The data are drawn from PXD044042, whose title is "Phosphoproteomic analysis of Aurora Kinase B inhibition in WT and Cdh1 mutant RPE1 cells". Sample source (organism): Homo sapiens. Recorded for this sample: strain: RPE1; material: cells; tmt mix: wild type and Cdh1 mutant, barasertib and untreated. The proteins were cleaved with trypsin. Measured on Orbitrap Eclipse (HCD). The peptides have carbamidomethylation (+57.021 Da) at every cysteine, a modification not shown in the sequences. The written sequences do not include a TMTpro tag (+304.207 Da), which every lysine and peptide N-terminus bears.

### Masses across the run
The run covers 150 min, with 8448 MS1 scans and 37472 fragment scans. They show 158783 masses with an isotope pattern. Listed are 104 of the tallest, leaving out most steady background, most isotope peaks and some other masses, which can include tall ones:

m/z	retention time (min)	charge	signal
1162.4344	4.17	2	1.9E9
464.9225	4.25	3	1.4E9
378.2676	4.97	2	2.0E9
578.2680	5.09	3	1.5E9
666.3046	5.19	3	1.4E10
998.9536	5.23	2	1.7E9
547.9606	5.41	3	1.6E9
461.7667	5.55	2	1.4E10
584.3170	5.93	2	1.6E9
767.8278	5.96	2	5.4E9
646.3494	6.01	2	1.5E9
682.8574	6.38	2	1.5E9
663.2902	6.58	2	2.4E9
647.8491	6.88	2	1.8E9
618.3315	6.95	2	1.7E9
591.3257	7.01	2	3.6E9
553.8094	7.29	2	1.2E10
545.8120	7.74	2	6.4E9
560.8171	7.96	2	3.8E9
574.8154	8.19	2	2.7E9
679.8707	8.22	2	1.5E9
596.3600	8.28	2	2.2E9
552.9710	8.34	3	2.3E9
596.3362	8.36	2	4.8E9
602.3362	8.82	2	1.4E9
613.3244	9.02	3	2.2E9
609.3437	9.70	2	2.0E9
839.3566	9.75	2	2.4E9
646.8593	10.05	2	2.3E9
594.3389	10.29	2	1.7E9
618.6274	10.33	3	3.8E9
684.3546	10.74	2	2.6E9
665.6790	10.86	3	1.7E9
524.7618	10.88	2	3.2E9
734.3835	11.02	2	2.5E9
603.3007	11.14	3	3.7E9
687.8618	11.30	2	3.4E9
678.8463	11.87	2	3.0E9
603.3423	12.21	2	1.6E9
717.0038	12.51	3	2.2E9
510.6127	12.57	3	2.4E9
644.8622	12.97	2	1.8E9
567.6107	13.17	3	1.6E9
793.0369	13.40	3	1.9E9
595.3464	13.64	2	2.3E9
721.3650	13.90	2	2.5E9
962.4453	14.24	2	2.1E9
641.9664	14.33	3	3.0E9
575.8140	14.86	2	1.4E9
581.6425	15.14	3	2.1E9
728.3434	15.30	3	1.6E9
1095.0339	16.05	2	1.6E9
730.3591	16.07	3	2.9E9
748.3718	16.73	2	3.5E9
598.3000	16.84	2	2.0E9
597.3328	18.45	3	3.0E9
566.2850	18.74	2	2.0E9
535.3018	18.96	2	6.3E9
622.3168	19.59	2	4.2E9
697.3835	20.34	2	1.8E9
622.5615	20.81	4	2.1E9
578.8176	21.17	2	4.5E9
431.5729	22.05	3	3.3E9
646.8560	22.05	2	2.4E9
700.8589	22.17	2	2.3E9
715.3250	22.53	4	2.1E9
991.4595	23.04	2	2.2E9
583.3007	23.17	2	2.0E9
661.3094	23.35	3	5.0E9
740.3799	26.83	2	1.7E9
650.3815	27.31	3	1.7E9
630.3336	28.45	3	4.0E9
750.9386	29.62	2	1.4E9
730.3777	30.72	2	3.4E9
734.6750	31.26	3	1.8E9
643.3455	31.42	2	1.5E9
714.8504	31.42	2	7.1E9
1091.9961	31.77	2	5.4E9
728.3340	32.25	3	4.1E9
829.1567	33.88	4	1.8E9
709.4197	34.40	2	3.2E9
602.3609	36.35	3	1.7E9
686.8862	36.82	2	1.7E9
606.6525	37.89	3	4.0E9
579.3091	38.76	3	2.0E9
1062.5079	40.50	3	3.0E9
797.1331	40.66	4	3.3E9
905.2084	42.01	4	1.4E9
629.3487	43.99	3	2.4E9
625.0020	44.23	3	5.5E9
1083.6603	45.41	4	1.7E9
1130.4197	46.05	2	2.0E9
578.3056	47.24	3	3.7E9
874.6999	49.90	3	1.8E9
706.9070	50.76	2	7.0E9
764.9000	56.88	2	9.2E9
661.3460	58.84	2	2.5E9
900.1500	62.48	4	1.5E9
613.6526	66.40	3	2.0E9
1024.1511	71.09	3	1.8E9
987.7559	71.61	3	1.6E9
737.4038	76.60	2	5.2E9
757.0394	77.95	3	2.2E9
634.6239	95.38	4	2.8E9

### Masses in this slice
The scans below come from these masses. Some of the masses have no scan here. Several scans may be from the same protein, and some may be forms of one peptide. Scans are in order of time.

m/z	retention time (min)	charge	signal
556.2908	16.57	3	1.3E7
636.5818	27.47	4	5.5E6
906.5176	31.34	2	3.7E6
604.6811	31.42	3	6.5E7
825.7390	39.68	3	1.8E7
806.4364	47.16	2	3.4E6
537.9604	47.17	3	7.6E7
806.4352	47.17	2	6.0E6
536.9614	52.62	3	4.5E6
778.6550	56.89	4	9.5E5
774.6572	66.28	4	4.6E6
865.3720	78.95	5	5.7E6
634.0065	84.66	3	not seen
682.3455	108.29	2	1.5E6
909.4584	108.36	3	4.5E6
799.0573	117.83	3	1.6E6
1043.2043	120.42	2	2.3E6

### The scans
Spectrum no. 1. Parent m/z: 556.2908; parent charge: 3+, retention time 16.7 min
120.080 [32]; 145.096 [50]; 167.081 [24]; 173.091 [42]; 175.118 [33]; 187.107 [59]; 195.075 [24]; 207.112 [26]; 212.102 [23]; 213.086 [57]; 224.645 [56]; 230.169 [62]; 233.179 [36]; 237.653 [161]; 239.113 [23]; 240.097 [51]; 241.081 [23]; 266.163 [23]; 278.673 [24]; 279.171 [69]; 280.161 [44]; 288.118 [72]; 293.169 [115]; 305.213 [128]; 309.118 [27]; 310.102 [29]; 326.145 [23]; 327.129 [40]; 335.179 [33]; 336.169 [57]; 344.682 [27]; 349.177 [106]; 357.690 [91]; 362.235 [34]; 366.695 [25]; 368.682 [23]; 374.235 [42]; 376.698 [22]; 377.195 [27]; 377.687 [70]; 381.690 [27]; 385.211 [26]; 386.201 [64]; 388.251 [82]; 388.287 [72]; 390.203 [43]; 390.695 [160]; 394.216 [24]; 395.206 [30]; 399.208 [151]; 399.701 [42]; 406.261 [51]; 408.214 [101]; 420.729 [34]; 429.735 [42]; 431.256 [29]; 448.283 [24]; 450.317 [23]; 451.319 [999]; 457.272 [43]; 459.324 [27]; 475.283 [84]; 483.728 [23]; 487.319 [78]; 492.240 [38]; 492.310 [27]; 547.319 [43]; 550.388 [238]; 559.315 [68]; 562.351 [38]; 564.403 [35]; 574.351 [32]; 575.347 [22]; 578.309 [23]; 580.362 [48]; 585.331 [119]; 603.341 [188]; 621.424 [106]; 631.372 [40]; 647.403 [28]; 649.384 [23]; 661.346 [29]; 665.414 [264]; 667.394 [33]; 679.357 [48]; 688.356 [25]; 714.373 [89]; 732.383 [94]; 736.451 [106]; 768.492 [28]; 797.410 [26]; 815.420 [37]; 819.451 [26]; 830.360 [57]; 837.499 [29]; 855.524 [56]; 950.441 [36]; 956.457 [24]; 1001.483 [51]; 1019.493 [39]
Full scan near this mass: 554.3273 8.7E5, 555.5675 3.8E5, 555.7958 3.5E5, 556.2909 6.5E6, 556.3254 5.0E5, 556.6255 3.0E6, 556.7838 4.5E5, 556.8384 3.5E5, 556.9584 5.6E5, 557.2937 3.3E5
Peptide: TS(+79.97)QETADVK
Probability: 0.98
From: Nuclear pore complex protein Nup93 (NUP93, Q8N1F7)
Explained peaks: 451.319 y(1); 550.388 y(2); 665.414 y(3); 736.451 y(4); 837.499 y(5); 406.261 b(1); 830.360 b(4); 647.403 y(3)-H2O; 475.283 b(2)-H3PO4; 603.341 b(3)-H3PO4; 732.383 b(4)-H3PO4; 1019.493 b(7)-H3PO4; 288.118 int(TAD); 305.213 cleaved tag

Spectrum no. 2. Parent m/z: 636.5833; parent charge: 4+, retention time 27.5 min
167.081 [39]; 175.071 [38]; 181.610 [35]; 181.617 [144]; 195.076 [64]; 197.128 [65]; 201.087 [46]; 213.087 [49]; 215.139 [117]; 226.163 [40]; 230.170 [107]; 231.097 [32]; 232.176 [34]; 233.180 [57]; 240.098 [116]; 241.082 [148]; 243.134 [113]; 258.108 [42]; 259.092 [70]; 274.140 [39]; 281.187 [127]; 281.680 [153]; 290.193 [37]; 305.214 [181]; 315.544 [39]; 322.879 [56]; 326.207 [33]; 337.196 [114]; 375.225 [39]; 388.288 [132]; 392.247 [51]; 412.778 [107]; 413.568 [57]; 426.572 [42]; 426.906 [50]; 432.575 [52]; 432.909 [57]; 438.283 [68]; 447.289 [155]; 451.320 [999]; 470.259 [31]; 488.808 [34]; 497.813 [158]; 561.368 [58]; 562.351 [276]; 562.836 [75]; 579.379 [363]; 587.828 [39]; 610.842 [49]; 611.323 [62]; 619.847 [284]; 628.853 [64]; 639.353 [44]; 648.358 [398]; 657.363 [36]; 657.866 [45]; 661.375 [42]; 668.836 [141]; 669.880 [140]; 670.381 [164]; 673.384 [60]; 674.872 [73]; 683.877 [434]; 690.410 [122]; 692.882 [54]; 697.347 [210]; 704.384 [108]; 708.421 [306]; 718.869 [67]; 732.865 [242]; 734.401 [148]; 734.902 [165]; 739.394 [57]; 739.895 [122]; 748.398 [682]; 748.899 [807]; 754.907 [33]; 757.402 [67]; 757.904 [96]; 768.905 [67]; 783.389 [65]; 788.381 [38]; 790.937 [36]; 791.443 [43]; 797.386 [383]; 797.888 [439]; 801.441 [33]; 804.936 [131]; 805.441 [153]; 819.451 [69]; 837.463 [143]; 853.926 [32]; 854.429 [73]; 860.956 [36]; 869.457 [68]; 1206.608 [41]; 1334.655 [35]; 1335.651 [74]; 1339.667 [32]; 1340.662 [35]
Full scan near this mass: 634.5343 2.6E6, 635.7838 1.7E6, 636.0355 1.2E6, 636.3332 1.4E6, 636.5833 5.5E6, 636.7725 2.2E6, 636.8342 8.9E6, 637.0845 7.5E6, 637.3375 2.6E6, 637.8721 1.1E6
Peptide: SKS(+79.97)TEDGAELEEQK
Probability: 0.90
Also possible: SKST(+79.97)EDGAELEEQK [0.05]
From: Protein AHNAK2 (AHNAK2, Q8IVF2)
Explained peaks, taking the likeliest candidate: 451.320 y(1); 226.163 y(1)(2+); 579.379 y(2); 290.193 y(2)(2+); 708.421 y(3); 837.463 y(4); 392.247 b(1); 412.778 b(2)(2+); 611.323 b(5)(2+); 668.836 b(6)(2+); 697.347 b(7)(2+); 732.865 b(8)(2+); 797.386 b(9)(2+); 853.926 b(10)(2+); 561.368 y(2)-H2O; 562.351 y(2)-NH3; 281.680 y(2)-NH3(2+); 690.410 y(3)-H2O; 819.451 y(4)-H2O; 447.289 b(3)-H3PO4(2+); 497.813 b(4)-H3PO4(2+); 619.847 b(6)-H3PO4(2+); 648.358 b(7)-H3PO4(2+); 683.877 b(8)-H3PO4(2+); 748.398 b(9)-H3PO4(2+); 788.381 b(9)-H2O(2+); 804.936 b(10)-H3PO4(2+); 869.457 b(11)-H3PO4(2+); 201.087 int(AE); 213.087 int(TE-H2O); 215.139 int(EL-CO); 231.097 int(TE); 240.098 int(EQ-H2O); 241.082 int(EE-H2O); 243.134 int(EL); 258.108 int(EQ); 259.092 int(EE); 305.214 cleaved tag; 748.899 b(9)-H3PO4(2+) M+1; 797.888 b(9)(2+) M+1; 805.441 b(10)-H3PO4(2+) M+1

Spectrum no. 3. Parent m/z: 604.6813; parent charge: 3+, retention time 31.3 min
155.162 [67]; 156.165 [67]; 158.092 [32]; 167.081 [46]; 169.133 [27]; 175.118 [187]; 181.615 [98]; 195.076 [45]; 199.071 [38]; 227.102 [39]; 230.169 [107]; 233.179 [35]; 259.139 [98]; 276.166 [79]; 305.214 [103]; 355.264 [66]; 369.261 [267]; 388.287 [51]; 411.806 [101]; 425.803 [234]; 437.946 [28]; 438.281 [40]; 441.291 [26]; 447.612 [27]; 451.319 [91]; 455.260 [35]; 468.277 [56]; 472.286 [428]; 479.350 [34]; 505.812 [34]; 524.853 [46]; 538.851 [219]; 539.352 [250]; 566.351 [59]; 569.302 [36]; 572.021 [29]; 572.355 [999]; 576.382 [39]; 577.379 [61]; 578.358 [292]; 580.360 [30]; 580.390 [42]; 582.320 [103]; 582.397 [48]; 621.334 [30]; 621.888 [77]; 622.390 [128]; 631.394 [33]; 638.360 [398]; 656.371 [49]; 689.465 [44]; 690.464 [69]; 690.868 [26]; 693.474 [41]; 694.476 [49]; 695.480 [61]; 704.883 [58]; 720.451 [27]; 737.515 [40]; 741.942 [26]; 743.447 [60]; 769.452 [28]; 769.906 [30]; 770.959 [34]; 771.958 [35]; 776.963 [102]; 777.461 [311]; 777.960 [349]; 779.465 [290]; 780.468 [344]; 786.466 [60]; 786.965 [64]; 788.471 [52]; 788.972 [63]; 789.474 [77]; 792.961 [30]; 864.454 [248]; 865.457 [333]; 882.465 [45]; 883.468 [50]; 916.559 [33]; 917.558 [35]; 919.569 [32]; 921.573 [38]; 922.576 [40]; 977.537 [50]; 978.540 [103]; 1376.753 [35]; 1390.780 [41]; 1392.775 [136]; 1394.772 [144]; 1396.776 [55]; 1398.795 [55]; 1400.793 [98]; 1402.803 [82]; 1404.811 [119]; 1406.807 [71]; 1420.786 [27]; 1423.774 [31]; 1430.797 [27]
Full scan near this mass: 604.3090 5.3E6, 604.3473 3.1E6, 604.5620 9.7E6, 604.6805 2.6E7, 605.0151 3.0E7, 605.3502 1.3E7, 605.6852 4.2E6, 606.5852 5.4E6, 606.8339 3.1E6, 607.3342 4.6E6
Peptide: KIPEPS(+79.97)PVTR
Probability: 0.99
From: Kinesin-like protein KIF21A (KIF21A, Q7Z4S6)
Explained peaks: 175.118 y(1); 276.166 y(2); 472.286 y(4); 737.515 b(1); 369.261 b(1)(2+); 425.803 b(2)(2+); 538.851 b(4)(2+); 158.092 y(1)-NH3; 259.139 y(2)-NH3; 455.260 y(4)-NH3; 638.360 y(6)-H3PO4; 864.454 y(8)-H3PO4; 977.537 y(9)-H3PO4; 621.888 b(6)-H3PO4(2+); 572.021 precursor-H3PO4(3+); 305.214 cleaved tag; 539.352 b(4)(2+) M+1

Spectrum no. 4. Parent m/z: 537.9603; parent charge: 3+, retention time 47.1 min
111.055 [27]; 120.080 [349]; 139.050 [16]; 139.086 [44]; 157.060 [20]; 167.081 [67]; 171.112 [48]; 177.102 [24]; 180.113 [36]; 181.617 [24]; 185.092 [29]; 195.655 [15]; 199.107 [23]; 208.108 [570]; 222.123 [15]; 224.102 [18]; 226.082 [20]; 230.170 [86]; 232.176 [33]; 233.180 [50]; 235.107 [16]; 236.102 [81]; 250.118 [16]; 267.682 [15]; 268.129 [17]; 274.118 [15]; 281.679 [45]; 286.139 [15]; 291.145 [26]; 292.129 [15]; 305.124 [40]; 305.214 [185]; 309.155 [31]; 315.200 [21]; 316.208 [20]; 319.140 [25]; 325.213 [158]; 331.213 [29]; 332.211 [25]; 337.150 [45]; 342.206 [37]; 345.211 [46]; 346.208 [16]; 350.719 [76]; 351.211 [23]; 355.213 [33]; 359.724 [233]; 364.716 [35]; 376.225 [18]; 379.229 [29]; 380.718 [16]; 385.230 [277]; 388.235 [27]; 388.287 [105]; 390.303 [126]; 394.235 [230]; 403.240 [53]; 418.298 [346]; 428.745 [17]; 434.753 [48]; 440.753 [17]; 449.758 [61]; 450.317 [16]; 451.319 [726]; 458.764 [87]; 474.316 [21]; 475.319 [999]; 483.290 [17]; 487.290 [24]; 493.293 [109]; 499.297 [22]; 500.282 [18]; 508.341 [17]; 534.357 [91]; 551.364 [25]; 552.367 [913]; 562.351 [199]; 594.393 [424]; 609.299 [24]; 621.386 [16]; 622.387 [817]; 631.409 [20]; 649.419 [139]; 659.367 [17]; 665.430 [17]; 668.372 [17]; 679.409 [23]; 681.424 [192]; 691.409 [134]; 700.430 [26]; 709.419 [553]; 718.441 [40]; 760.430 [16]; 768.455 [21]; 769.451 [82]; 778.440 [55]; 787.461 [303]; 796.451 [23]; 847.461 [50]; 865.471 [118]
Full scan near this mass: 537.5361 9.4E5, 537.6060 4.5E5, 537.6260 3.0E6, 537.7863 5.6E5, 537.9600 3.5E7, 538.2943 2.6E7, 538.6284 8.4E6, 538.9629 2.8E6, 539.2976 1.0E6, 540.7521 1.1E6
Peptide: LGFSSS(+79.97)PTK
Probability: 0.99
From: Protein AHNAK2 (AHNAK2, Q8IVF2)
Explained peaks: 451.319 y(1); 552.367 y(2); 649.419 y(3); 325.213 y(3)(2+); 418.298 b(1); 475.319 b(2); 622.387 b(3); 709.419 b(4); 796.451 b(5); 534.357 y(2)-H2O; 267.682 y(2)-H2O(2+); 631.409 y(3)-H2O; 316.208 y(3)-H2O(2+); 718.441 y(4)-H3PO4; 359.724 y(4)-H3PO4(2+); 403.240 y(5)-H3PO4(2+); 691.409 b(4)-H2O; 778.440 b(5)-H2O; 865.471 b(6)-H3PO4; 390.303 a(1); 594.393 a(3); 681.424 a(4); 768.455 a(5); 171.112 int(PT-CO); 199.107 int(PT); 235.107 int(FS); 274.118 int(GFS-H2O); 292.129 int(GFS); 120.080 F immonium; 305.214 cleaved tag

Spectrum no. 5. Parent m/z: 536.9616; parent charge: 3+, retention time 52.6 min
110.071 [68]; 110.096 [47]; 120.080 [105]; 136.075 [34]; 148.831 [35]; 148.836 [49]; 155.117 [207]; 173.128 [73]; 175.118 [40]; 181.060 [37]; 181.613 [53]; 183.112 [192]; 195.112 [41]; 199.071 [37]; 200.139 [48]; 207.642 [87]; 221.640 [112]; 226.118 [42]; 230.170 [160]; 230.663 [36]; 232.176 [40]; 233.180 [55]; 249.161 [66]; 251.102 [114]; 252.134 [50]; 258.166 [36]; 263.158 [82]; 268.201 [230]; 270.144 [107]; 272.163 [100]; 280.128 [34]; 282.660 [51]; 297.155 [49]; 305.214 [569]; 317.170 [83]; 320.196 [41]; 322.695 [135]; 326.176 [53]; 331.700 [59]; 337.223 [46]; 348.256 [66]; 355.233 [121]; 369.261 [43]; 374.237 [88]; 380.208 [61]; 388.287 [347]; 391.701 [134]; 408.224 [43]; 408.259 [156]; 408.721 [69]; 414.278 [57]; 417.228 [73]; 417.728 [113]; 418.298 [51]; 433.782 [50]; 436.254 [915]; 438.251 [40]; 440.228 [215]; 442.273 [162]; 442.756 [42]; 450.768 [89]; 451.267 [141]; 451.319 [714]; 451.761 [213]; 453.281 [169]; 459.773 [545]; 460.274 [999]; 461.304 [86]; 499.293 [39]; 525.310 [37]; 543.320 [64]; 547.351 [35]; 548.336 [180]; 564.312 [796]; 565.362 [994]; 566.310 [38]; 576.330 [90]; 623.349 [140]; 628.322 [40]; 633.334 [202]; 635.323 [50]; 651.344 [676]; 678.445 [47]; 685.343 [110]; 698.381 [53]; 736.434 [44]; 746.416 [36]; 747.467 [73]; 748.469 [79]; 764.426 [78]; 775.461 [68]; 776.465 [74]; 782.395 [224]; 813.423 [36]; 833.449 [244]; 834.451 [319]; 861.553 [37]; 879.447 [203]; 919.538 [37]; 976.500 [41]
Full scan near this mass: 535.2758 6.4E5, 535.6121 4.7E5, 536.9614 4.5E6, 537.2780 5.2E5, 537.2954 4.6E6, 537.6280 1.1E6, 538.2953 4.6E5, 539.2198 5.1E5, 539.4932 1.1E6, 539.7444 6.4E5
Peptide: MQSLS(+79.97)LNK
Probability: 0.99
From: 28 kDa heat- and acid-stable phosphoprotein (PDAP1, Q13442)
Explained peaks: 451.319 y(1); 565.362 y(2); 678.445 y(3); 436.254 b(1); 564.312 b(2); 651.344 b(3); 764.426 b(4); 547.351 y(2)-H2O; 548.336 y(2)-NH3; 747.467 y(4)-H3PO4; 374.237 y(4)-H3PO4(2+); 633.334 b(3)-H2O; 746.416 b(4)-H2O; 833.449 b(5)-H3PO4; 408.259 a(1); 623.349 a(3); 736.434 a(4); 305.214 cleaved tag

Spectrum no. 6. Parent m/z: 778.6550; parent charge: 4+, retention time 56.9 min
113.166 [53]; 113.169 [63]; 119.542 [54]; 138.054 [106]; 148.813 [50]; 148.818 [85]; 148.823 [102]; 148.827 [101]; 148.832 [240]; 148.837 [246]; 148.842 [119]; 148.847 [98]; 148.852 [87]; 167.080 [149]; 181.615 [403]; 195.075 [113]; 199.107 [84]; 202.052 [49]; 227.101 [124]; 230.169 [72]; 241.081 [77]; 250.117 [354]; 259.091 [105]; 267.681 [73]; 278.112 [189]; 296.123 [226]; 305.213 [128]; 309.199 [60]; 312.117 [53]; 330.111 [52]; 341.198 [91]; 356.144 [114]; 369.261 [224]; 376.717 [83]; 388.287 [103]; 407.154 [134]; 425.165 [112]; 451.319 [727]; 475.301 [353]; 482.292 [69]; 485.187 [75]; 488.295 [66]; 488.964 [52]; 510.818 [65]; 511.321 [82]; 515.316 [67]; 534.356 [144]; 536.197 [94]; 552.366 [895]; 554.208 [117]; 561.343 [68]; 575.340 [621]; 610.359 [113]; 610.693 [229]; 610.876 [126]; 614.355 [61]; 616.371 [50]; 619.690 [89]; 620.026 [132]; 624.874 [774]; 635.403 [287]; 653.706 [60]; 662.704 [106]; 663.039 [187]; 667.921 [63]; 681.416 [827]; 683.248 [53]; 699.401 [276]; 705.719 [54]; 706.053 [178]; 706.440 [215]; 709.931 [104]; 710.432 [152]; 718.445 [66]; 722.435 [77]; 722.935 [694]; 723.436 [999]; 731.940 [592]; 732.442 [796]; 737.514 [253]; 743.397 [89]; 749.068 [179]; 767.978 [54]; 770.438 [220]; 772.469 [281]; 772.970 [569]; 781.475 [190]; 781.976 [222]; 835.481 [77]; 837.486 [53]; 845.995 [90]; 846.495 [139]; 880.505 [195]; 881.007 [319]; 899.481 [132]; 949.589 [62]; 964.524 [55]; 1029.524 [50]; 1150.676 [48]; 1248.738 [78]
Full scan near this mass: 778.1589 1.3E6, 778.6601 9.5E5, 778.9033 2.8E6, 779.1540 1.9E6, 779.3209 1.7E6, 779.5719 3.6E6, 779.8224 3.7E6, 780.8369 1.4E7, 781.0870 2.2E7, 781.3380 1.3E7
Peptide: KPDAEVLTVES(+79.97)PEEEAM(+15.99)TK
Probability: 0.98
From: Protein AHNAK2 (AHNAK2, Q8IVF2)
Explained peaks: 451.319 y(1); 552.366 y(2); 699.401 y(3); 770.438 y(4); 899.481 y(5); 737.514 b(1); 369.261 b(1)(2+); 949.589 b(3); 475.301 b(3)(2+); 510.818 b(4)(2+); 575.340 b(5)(2+); 1248.738 b(6); 624.874 b(6)(2+); 681.416 b(7)(2+); 731.940 b(8)(2+); 781.475 b(9)(2+); 845.995 b(10)(2+); 534.356 y(2)-H2O; 267.681 y(2)-H2O(2+); 635.403 y(3)-CH4SO; 341.198 y(3)-H2O(2+); 706.440 y(4)-CH4SO; 376.717 y(4)-H2O(2+); 835.481 y(5)-CH4SO; 964.524 y(6)-CH4SO; 722.935 b(8)-H2O(2+); 772.469 b(9)-H2O(2+); 837.486 b(10)-NH3(2+); 880.505 b(11)-H3PO4(2+); 199.107 int(PE-CO); 227.101 int(PE); 241.081 int(EE-H2O); 259.091 int(EE); 356.144 int(PEE); 485.187 int(PEEE); 305.213 cleaved tag; 511.321 b(4)(2+) M+1; 723.436 b(8)-H2O(2+) M+1; 732.442 b(8)(2+) M+1; 781.976 b(9)(2+) M+1; 846.495 b(10)(2+) M+1; 881.007 b(11)-H3PO4(2+) M+1

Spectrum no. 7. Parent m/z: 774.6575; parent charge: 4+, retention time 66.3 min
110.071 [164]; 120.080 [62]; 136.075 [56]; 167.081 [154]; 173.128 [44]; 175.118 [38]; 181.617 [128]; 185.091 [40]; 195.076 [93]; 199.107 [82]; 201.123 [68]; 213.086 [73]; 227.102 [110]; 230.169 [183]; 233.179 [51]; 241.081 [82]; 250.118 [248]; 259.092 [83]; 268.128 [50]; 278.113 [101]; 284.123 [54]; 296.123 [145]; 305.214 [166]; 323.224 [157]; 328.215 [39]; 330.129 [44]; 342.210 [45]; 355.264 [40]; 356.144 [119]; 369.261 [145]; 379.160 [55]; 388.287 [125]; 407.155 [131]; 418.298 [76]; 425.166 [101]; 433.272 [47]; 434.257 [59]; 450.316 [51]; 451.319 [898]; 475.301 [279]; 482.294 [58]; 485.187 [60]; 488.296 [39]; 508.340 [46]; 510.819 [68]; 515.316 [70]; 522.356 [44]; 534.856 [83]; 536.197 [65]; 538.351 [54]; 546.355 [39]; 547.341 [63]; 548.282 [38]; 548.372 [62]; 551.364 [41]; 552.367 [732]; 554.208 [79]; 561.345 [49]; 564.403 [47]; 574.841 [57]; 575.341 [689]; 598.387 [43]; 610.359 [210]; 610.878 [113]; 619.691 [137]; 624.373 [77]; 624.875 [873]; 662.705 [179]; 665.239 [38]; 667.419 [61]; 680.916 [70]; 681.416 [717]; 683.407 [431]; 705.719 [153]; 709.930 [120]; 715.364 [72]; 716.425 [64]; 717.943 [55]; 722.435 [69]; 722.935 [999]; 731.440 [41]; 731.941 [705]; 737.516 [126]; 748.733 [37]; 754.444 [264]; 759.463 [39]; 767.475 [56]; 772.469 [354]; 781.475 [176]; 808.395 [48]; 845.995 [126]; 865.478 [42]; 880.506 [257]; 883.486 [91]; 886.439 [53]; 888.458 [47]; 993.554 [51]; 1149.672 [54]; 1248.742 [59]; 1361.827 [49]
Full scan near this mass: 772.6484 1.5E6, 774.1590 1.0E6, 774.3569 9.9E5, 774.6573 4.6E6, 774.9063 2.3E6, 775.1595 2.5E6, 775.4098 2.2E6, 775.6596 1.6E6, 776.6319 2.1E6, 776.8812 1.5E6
Relative to scan 6, this peptide measures about 15.99 Da lighter. The peaks in common include scan 6's b(6), b(6)(2+), b(7)(2+), b(8)(2+), b(9)(2+), b(10)(2+), y(1) and y(2). Moved by the same mass: scan 6's y(3) to 683.407, y(4) to 754.444, y(5) to 883.486.
Peptide: KPDAEVLTVES(+79.97)PEEEAMTK
Probability: 0.98
From: Protein AHNAK2 (AHNAK2, Q8IVF2)
Explained peaks: 451.319 y(1); 552.367 y(2); 683.407 y(3); 342.210 y(3)(2+); 754.444 y(4); 883.486 y(5); 737.516 b(1); 369.261 b(1)(2+); 475.301 b(3)(2+); 510.819 b(4)(2+); 1149.672 b(5); 575.341 b(5)(2+); 1248.742 b(6); 624.875 b(6)(2+); 1361.827 b(7); 681.416 b(7)(2+); 731.941 b(8)(2+); 781.475 b(9)(2+); 845.995 b(10)(2+); 865.478 y(5)-H2O; 722.935 b(8)-H2O(2+); 772.469 b(9)-H2O(2+); 880.506 b(11)-H3PO4(2+); 993.554 b(13)-H3PO4(2+); 173.128 int(TV-CO); 185.091 int(PD-CO); 199.107 int(PE-CO); 201.123 int(TV); 213.086 int(PD); 227.102 int(PE); 241.081 int(EE-H2O); 259.092 int(EE); 284.123 int(PDA); 330.129 int(EEA); 356.144 int(PEE); 485.187 int(PEEE); 305.214 cleaved tag

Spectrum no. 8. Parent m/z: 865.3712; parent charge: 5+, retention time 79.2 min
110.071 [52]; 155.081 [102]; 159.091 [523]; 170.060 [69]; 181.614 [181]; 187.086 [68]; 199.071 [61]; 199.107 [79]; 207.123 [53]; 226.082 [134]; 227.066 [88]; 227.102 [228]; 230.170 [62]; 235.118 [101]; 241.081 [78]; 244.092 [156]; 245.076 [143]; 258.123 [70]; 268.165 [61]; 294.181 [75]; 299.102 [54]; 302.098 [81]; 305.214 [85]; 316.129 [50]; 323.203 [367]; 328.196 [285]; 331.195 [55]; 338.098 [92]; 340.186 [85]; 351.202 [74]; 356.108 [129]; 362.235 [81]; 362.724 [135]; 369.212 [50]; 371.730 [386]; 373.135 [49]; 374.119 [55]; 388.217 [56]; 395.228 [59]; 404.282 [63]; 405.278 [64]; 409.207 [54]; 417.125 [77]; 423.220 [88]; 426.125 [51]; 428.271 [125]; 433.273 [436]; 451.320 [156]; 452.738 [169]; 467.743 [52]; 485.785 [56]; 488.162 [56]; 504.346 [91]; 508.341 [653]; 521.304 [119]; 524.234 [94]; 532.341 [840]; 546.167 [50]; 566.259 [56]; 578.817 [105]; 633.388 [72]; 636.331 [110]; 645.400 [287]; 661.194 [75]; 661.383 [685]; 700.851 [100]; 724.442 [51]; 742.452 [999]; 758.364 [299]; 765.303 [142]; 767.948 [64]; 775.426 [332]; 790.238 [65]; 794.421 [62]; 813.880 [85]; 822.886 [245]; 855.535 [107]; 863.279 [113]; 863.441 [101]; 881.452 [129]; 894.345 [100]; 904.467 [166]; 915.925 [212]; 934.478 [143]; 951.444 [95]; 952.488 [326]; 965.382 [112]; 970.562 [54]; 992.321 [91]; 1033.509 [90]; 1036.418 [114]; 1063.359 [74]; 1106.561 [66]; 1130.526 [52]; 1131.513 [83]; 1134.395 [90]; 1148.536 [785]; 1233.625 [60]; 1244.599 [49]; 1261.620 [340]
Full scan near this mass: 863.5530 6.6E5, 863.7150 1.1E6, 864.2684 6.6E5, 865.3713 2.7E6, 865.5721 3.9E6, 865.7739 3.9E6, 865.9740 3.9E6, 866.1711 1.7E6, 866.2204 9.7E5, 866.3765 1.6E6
Peptide: GAVENEEDLPELS(+79.97)DS(+79.97)GDEAAWEDEDDADLPHGK
Probability: 0.99
From: Protein arginine N-methyltransferase 3 (PRMT3, O60678)
Explained peaks: 451.320 y(1); 508.341 y(2); 645.400 y(3); 323.203 y(3)(2+); 742.452 y(4); 371.730 y(4)(2+); 855.535 y(5); 428.271 y(5)(2+); 970.562 y(6); 485.785 y(6)(2+); 521.304 y(7)(2+); 578.817 y(8)(2+); 636.331 y(9)(2+); 700.851 y(10)(2+); 758.364 y(11)(2+); 822.886 y(12)(2+); 915.925 y(13)(2+); 951.444 y(14)(2+); 362.235 b(1); 433.273 b(2); 532.341 b(3); 661.383 b(4); 775.426 b(5); 904.467 b(6); 1033.509 b(7); 1148.536 b(8); 1261.620 b(9); 724.442 y(4)-H2O; 813.880 y(12)-H2O(2+); 1130.526 b(8)-H2O; 1131.513 b(8)-NH3; 1244.599 b(9)-NH3; 405.278 a(2); 504.346 a(3); 633.388 a(4); 1233.625 a(9); 199.107 int(PE-CO); 207.123 int(PH-CO); 226.082 int(EN-H2O); 227.066 int(ED-H2O); 227.102 int(PE); 235.118 int(PH); 244.092 int(EN); 245.076 int(ED); 258.123 int(AW); 302.098 int(GDE); 316.129 int(WE); 340.186 int(LPE); 356.108 int(EED-H2O); 373.135 int(ENE); 374.119 int(EED); 417.125 int(DDAD); 488.162 int(NEED); 110.071 H immonium; 159.091 W immonium; 305.214 cleaved tag

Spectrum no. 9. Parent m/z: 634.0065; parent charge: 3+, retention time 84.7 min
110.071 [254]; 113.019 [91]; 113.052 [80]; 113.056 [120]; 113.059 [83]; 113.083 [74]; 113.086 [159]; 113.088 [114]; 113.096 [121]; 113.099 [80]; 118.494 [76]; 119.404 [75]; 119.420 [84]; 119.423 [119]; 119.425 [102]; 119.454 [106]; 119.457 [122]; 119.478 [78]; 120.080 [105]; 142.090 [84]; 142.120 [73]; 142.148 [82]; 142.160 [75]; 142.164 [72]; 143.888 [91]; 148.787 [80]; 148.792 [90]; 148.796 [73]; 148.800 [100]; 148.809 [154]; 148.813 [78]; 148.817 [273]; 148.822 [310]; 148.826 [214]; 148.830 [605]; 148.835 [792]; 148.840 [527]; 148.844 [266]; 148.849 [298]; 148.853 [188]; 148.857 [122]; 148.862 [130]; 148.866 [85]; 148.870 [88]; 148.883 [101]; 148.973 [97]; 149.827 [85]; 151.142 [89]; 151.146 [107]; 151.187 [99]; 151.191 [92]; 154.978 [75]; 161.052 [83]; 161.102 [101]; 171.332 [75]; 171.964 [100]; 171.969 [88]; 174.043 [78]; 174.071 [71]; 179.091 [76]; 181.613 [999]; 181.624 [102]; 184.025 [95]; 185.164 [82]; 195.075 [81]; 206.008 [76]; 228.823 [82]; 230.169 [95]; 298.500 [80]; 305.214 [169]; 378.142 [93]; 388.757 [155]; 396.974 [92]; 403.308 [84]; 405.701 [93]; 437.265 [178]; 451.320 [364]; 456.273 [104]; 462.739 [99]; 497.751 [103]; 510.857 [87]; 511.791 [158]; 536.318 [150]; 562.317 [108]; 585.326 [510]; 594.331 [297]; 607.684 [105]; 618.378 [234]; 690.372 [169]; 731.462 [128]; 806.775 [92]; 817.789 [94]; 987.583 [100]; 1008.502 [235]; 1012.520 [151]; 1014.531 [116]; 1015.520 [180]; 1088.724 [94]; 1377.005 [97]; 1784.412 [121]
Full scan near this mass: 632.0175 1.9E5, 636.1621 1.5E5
Peptide: no reliable match

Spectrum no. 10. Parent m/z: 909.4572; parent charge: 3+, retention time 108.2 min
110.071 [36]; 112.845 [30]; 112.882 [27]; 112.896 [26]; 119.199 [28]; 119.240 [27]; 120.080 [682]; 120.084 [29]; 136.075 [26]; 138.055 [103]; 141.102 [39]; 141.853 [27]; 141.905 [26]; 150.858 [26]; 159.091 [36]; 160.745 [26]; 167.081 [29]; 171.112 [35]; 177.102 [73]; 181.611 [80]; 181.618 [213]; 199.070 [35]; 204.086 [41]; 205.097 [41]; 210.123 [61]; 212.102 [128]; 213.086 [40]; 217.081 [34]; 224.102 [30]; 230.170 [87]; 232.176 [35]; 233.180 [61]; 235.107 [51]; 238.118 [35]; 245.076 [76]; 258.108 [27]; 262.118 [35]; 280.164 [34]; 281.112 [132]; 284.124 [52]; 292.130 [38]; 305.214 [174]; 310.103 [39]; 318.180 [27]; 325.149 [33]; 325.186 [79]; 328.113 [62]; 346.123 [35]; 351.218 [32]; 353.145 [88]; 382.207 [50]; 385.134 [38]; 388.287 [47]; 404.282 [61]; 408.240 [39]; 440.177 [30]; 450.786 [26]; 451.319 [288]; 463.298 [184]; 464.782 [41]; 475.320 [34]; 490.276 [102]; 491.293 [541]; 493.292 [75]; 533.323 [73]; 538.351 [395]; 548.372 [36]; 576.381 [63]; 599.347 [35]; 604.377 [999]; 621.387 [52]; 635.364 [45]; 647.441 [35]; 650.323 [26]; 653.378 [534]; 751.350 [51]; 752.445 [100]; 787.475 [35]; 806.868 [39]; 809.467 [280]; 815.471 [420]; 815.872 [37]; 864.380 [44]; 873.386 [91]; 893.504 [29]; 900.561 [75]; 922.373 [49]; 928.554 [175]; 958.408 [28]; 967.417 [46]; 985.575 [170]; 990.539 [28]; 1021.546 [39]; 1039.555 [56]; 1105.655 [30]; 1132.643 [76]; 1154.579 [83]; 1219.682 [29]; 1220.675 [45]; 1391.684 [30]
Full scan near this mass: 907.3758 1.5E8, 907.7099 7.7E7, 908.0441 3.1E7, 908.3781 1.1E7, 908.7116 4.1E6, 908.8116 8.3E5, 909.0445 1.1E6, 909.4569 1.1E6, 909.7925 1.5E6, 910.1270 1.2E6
Peptide: WLPNIGFSS(+79.97)SVDETGVDSK
Probability: 0.40
Also possible: WLPNIGFSSS(+79.97)VDETGVDSK [0.35]; WLPNIGFS(+79.97)SSVDETGVDSK [0.20]
From: Protein AHNAK2 (AHNAK2, Q8IVF2)
Explained peaks, taking the likeliest candidate: 451.319 y(1); 538.351 y(2); 653.378 y(3); 752.445 y(4); 809.467 y(5); 1039.555 y(7); 1154.579 y(8); 491.293 b(1); 604.377 b(2); 815.471 b(4); 928.554 b(5); 985.575 b(6); 1132.643 b(7); 1219.682 b(8); 635.364 y(3)-H2O; 1021.546 y(7)-H2O; 463.298 a(1); 576.381 a(2); 787.475 a(4); 900.561 a(5); 171.112 int(IG); 177.102 int(GF-CO); 205.097 int(GF); 212.102 int(PN); 217.081 int(DE-CO); 235.107 int(FS); 245.076 int(DE); 292.130 int(GFS); 318.180 int(IGF); 325.186 int(LPN); 328.113 int(DET-H2O); 346.123 int(DET); 382.207 int(PNIG); 120.080 F immonium; 159.091 W immonium; 305.214 cleaved tag

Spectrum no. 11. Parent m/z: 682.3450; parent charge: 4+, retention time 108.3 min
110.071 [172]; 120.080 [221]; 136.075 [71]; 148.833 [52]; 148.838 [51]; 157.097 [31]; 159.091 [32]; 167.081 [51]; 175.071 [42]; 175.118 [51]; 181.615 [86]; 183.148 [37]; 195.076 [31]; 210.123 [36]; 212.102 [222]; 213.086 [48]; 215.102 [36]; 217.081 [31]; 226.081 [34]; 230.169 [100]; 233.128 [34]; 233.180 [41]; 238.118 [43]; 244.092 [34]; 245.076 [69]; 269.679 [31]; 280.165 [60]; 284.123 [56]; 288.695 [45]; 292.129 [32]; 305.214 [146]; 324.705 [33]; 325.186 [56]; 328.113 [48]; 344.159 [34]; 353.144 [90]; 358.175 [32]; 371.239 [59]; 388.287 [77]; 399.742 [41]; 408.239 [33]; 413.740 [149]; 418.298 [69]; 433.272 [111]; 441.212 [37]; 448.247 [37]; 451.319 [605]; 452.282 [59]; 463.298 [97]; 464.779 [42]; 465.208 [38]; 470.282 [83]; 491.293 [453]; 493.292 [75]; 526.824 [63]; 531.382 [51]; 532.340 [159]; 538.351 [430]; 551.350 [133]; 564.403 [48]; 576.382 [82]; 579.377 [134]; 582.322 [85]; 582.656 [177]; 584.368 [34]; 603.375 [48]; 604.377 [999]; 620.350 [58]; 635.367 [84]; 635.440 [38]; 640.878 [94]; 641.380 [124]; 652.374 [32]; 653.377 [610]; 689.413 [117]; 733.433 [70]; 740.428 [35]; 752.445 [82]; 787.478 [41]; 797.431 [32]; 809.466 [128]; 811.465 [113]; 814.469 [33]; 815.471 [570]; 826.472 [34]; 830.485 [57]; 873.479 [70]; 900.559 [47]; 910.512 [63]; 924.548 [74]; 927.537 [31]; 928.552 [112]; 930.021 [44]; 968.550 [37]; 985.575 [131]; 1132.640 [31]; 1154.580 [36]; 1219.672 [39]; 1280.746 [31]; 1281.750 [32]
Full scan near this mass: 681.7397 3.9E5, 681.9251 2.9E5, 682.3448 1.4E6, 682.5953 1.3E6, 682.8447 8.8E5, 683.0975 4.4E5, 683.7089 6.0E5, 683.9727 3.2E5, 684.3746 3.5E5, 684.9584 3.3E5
Peptide: WLPNIGFSS(+79.97)SVDETGVDSK
Probability: 0.50
Also possible: WLPNIGFSSS(+79.97)VDETGVDSK [0.40]; WLPNIGFS(+79.97)SSVDETGVDSK [0.10]
From: Protein AHNAK2 (AHNAK2, Q8IVF2)
Explained peaks, taking the likeliest candidate: 451.319 y(1); 538.351 y(2); 269.679 y(2)(2+); 653.377 y(3); 752.445 y(4); 809.466 y(5); 910.512 y(6); 1154.580 y(8); 491.293 b(1); 604.377 b(2); 815.471 b(4); 928.552 b(5); 985.575 b(6); 1132.640 b(7); 1219.672 b(8); 635.367 y(3)-H2O; 968.550 b(6)-NH3; 463.298 a(1); 576.382 a(2); 787.478 a(4); 900.559 a(5); 157.097 int(GV); 212.102 int(PN); 215.102 int(VD); 217.081 int(DE-CO); 245.076 int(DE); 292.129 int(GFS); 325.186 int(LPN); 120.080 F immonium; 159.091 W immonium; 305.214 cleaved tag

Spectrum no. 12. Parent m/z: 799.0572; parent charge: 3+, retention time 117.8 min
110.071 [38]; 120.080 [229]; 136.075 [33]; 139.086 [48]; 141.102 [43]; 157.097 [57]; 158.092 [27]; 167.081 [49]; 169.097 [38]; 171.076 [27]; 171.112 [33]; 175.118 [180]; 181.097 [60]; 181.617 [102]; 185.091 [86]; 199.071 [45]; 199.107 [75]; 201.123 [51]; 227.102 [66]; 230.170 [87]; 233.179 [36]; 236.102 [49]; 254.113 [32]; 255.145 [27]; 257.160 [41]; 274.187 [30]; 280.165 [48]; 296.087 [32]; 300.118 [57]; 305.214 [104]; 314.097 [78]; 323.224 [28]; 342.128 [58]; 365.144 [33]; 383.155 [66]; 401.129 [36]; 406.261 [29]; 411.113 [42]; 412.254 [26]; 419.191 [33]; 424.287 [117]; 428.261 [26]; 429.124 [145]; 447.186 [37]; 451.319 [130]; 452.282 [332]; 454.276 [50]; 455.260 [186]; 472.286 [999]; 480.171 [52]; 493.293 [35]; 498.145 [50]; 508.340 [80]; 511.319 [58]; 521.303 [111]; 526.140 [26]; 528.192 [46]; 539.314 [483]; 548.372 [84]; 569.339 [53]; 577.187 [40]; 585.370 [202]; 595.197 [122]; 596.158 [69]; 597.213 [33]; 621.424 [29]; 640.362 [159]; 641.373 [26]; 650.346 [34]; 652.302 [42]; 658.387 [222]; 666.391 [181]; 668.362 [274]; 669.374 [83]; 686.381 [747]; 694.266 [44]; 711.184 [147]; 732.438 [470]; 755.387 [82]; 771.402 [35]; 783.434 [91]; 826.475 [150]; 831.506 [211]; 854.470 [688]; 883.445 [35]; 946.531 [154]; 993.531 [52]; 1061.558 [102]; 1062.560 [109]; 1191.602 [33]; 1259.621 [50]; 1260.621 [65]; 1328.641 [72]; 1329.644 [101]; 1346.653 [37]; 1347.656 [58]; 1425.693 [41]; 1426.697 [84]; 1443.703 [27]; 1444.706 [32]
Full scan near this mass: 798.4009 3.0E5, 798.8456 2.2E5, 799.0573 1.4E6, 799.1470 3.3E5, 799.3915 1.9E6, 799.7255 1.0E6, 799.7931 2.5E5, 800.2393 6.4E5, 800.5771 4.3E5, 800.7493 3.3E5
Peptide: FSFPAPSS(+79.97)EDDVFIPTVR
Probability: 0.65
Also possible: FSFPAPS(+79.97)SEDDVFIPTVR [0.30]
From: Protein AHNAK2 (AHNAK2, Q8IVF2)
Explained peaks, taking the likeliest candidate: 175.118 y(1); 274.187 y(2); 472.286 y(4); 585.370 y(5); 732.438 y(6); 831.506 y(7); 946.531 y(8); 1061.558 y(9); 452.282 b(1); 539.314 b(2); 686.381 b(3); 783.434 b(4); 854.470 b(5); 158.092 y(1)-NH3; 257.160 y(2)-NH3; 454.276 y(4)-H2O; 455.260 y(4)-NH3; 1259.621 y(11)-H3PO4; 1346.653 y(12)-H3PO4; 1443.703 y(13)-H3PO4; 521.303 b(2)-H2O; 424.287 a(1); 511.319 a(2); 658.387 a(3); 826.475 a(5); 141.102 int(PA-CO); 157.097 int(PS-CO); 167.081 int(PS-H2O); 169.097 int(PA); 171.112 int(PT-CO); 181.097 int(PT-H2O); 185.091 int(PS); 199.107 int(PT); 201.123 int(TV); 596.158 int(PSS(+79.97)ED); 711.184 int(PSS(+79.97)EDD); 120.080 F immonium; 305.214 cleaved tag; 1062.560 y(9) M+1; 1260.621 y(11)-H3PO4 M+1; 1347.656 y(12)-H3PO4 M+1; 1444.706 y(13)-H3PO4 M+1

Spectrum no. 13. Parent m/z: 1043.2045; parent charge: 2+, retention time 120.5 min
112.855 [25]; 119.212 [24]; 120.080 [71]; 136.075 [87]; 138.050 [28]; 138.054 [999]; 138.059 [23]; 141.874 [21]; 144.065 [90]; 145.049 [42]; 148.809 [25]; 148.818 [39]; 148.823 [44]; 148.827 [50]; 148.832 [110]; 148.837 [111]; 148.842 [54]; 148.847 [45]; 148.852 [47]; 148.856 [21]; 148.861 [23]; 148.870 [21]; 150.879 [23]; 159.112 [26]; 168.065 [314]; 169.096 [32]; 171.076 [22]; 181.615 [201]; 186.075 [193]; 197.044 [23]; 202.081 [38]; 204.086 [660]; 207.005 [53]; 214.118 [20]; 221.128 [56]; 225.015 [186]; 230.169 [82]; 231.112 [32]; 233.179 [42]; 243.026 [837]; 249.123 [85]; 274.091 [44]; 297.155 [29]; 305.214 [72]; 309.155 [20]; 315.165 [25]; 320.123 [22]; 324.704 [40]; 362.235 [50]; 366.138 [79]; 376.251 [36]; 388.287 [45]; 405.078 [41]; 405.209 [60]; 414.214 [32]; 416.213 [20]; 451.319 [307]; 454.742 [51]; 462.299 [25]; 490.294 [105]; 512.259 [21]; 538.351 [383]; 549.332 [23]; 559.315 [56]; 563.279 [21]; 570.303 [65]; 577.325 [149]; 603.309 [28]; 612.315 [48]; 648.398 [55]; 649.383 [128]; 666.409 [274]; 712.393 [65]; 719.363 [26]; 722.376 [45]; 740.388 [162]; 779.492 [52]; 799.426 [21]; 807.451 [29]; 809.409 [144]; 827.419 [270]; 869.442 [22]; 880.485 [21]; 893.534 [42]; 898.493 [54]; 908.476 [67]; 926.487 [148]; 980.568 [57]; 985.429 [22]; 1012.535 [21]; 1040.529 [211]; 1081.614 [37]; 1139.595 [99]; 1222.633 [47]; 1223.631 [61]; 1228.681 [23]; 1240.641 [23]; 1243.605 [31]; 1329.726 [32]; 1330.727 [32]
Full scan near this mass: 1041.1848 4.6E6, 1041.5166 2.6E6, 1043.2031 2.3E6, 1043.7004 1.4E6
Peptide: unknown

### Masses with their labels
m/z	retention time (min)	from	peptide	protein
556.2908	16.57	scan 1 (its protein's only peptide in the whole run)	TS(+79.97)QETADVK	NUP93 (rests on one peptide)
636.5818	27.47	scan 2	SKS(+79.97)TEDGAELEEQK (site uncertain)	AHNAK2
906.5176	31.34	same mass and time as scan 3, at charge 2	KIPEPS(+79.97)PVTR	KIF21A
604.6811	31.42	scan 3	KIPEPS(+79.97)PVTR	KIF21A
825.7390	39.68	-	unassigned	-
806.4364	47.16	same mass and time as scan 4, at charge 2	LGFSSS(+79.97)PTK	AHNAK2
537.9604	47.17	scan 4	LGFSSS(+79.97)PTK	AHNAK2
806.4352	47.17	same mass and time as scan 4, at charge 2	LGFSSS(+79.97)PTK	AHNAK2
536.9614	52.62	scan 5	MQSLS(+79.97)LNK	PDAP1
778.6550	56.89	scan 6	KPDAEVLTVES(+79.97)PEEEAM(+15.99)TK	AHNAK2
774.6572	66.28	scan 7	KPDAEVLTVES(+79.97)PEEEAMTK	AHNAK2
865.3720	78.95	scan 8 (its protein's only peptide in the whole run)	GAVENEEDLPELS(+79.97)DS(+79.97)GDEAAWEDEDDADLPHGK	PRMT3 (rests on one peptide)
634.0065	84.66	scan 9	unassigned	-
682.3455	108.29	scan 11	WLPNIGFSS(+79.97)SVDETGVDSK (site uncertain)	AHNAK2
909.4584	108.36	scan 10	WLPNIGFSS(+79.97)SVDETGVDSK (site uncertain)	AHNAK2
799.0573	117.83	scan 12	FSFPAPSS(+79.97)EDDVFIPTVR (site uncertain)	AHNAK2
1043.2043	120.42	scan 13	unassigned	-

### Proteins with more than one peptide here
- Scans 2, 4, 6, 7, 10, 11 and 12: 5 peptides of Protein AHNAK2 (AHNAK2, Q8IVF2). These scans cover residues 5165-5183, 5394-5411, 5648-5666, 5702-5710 and 5712-5725 of its 5795 residues.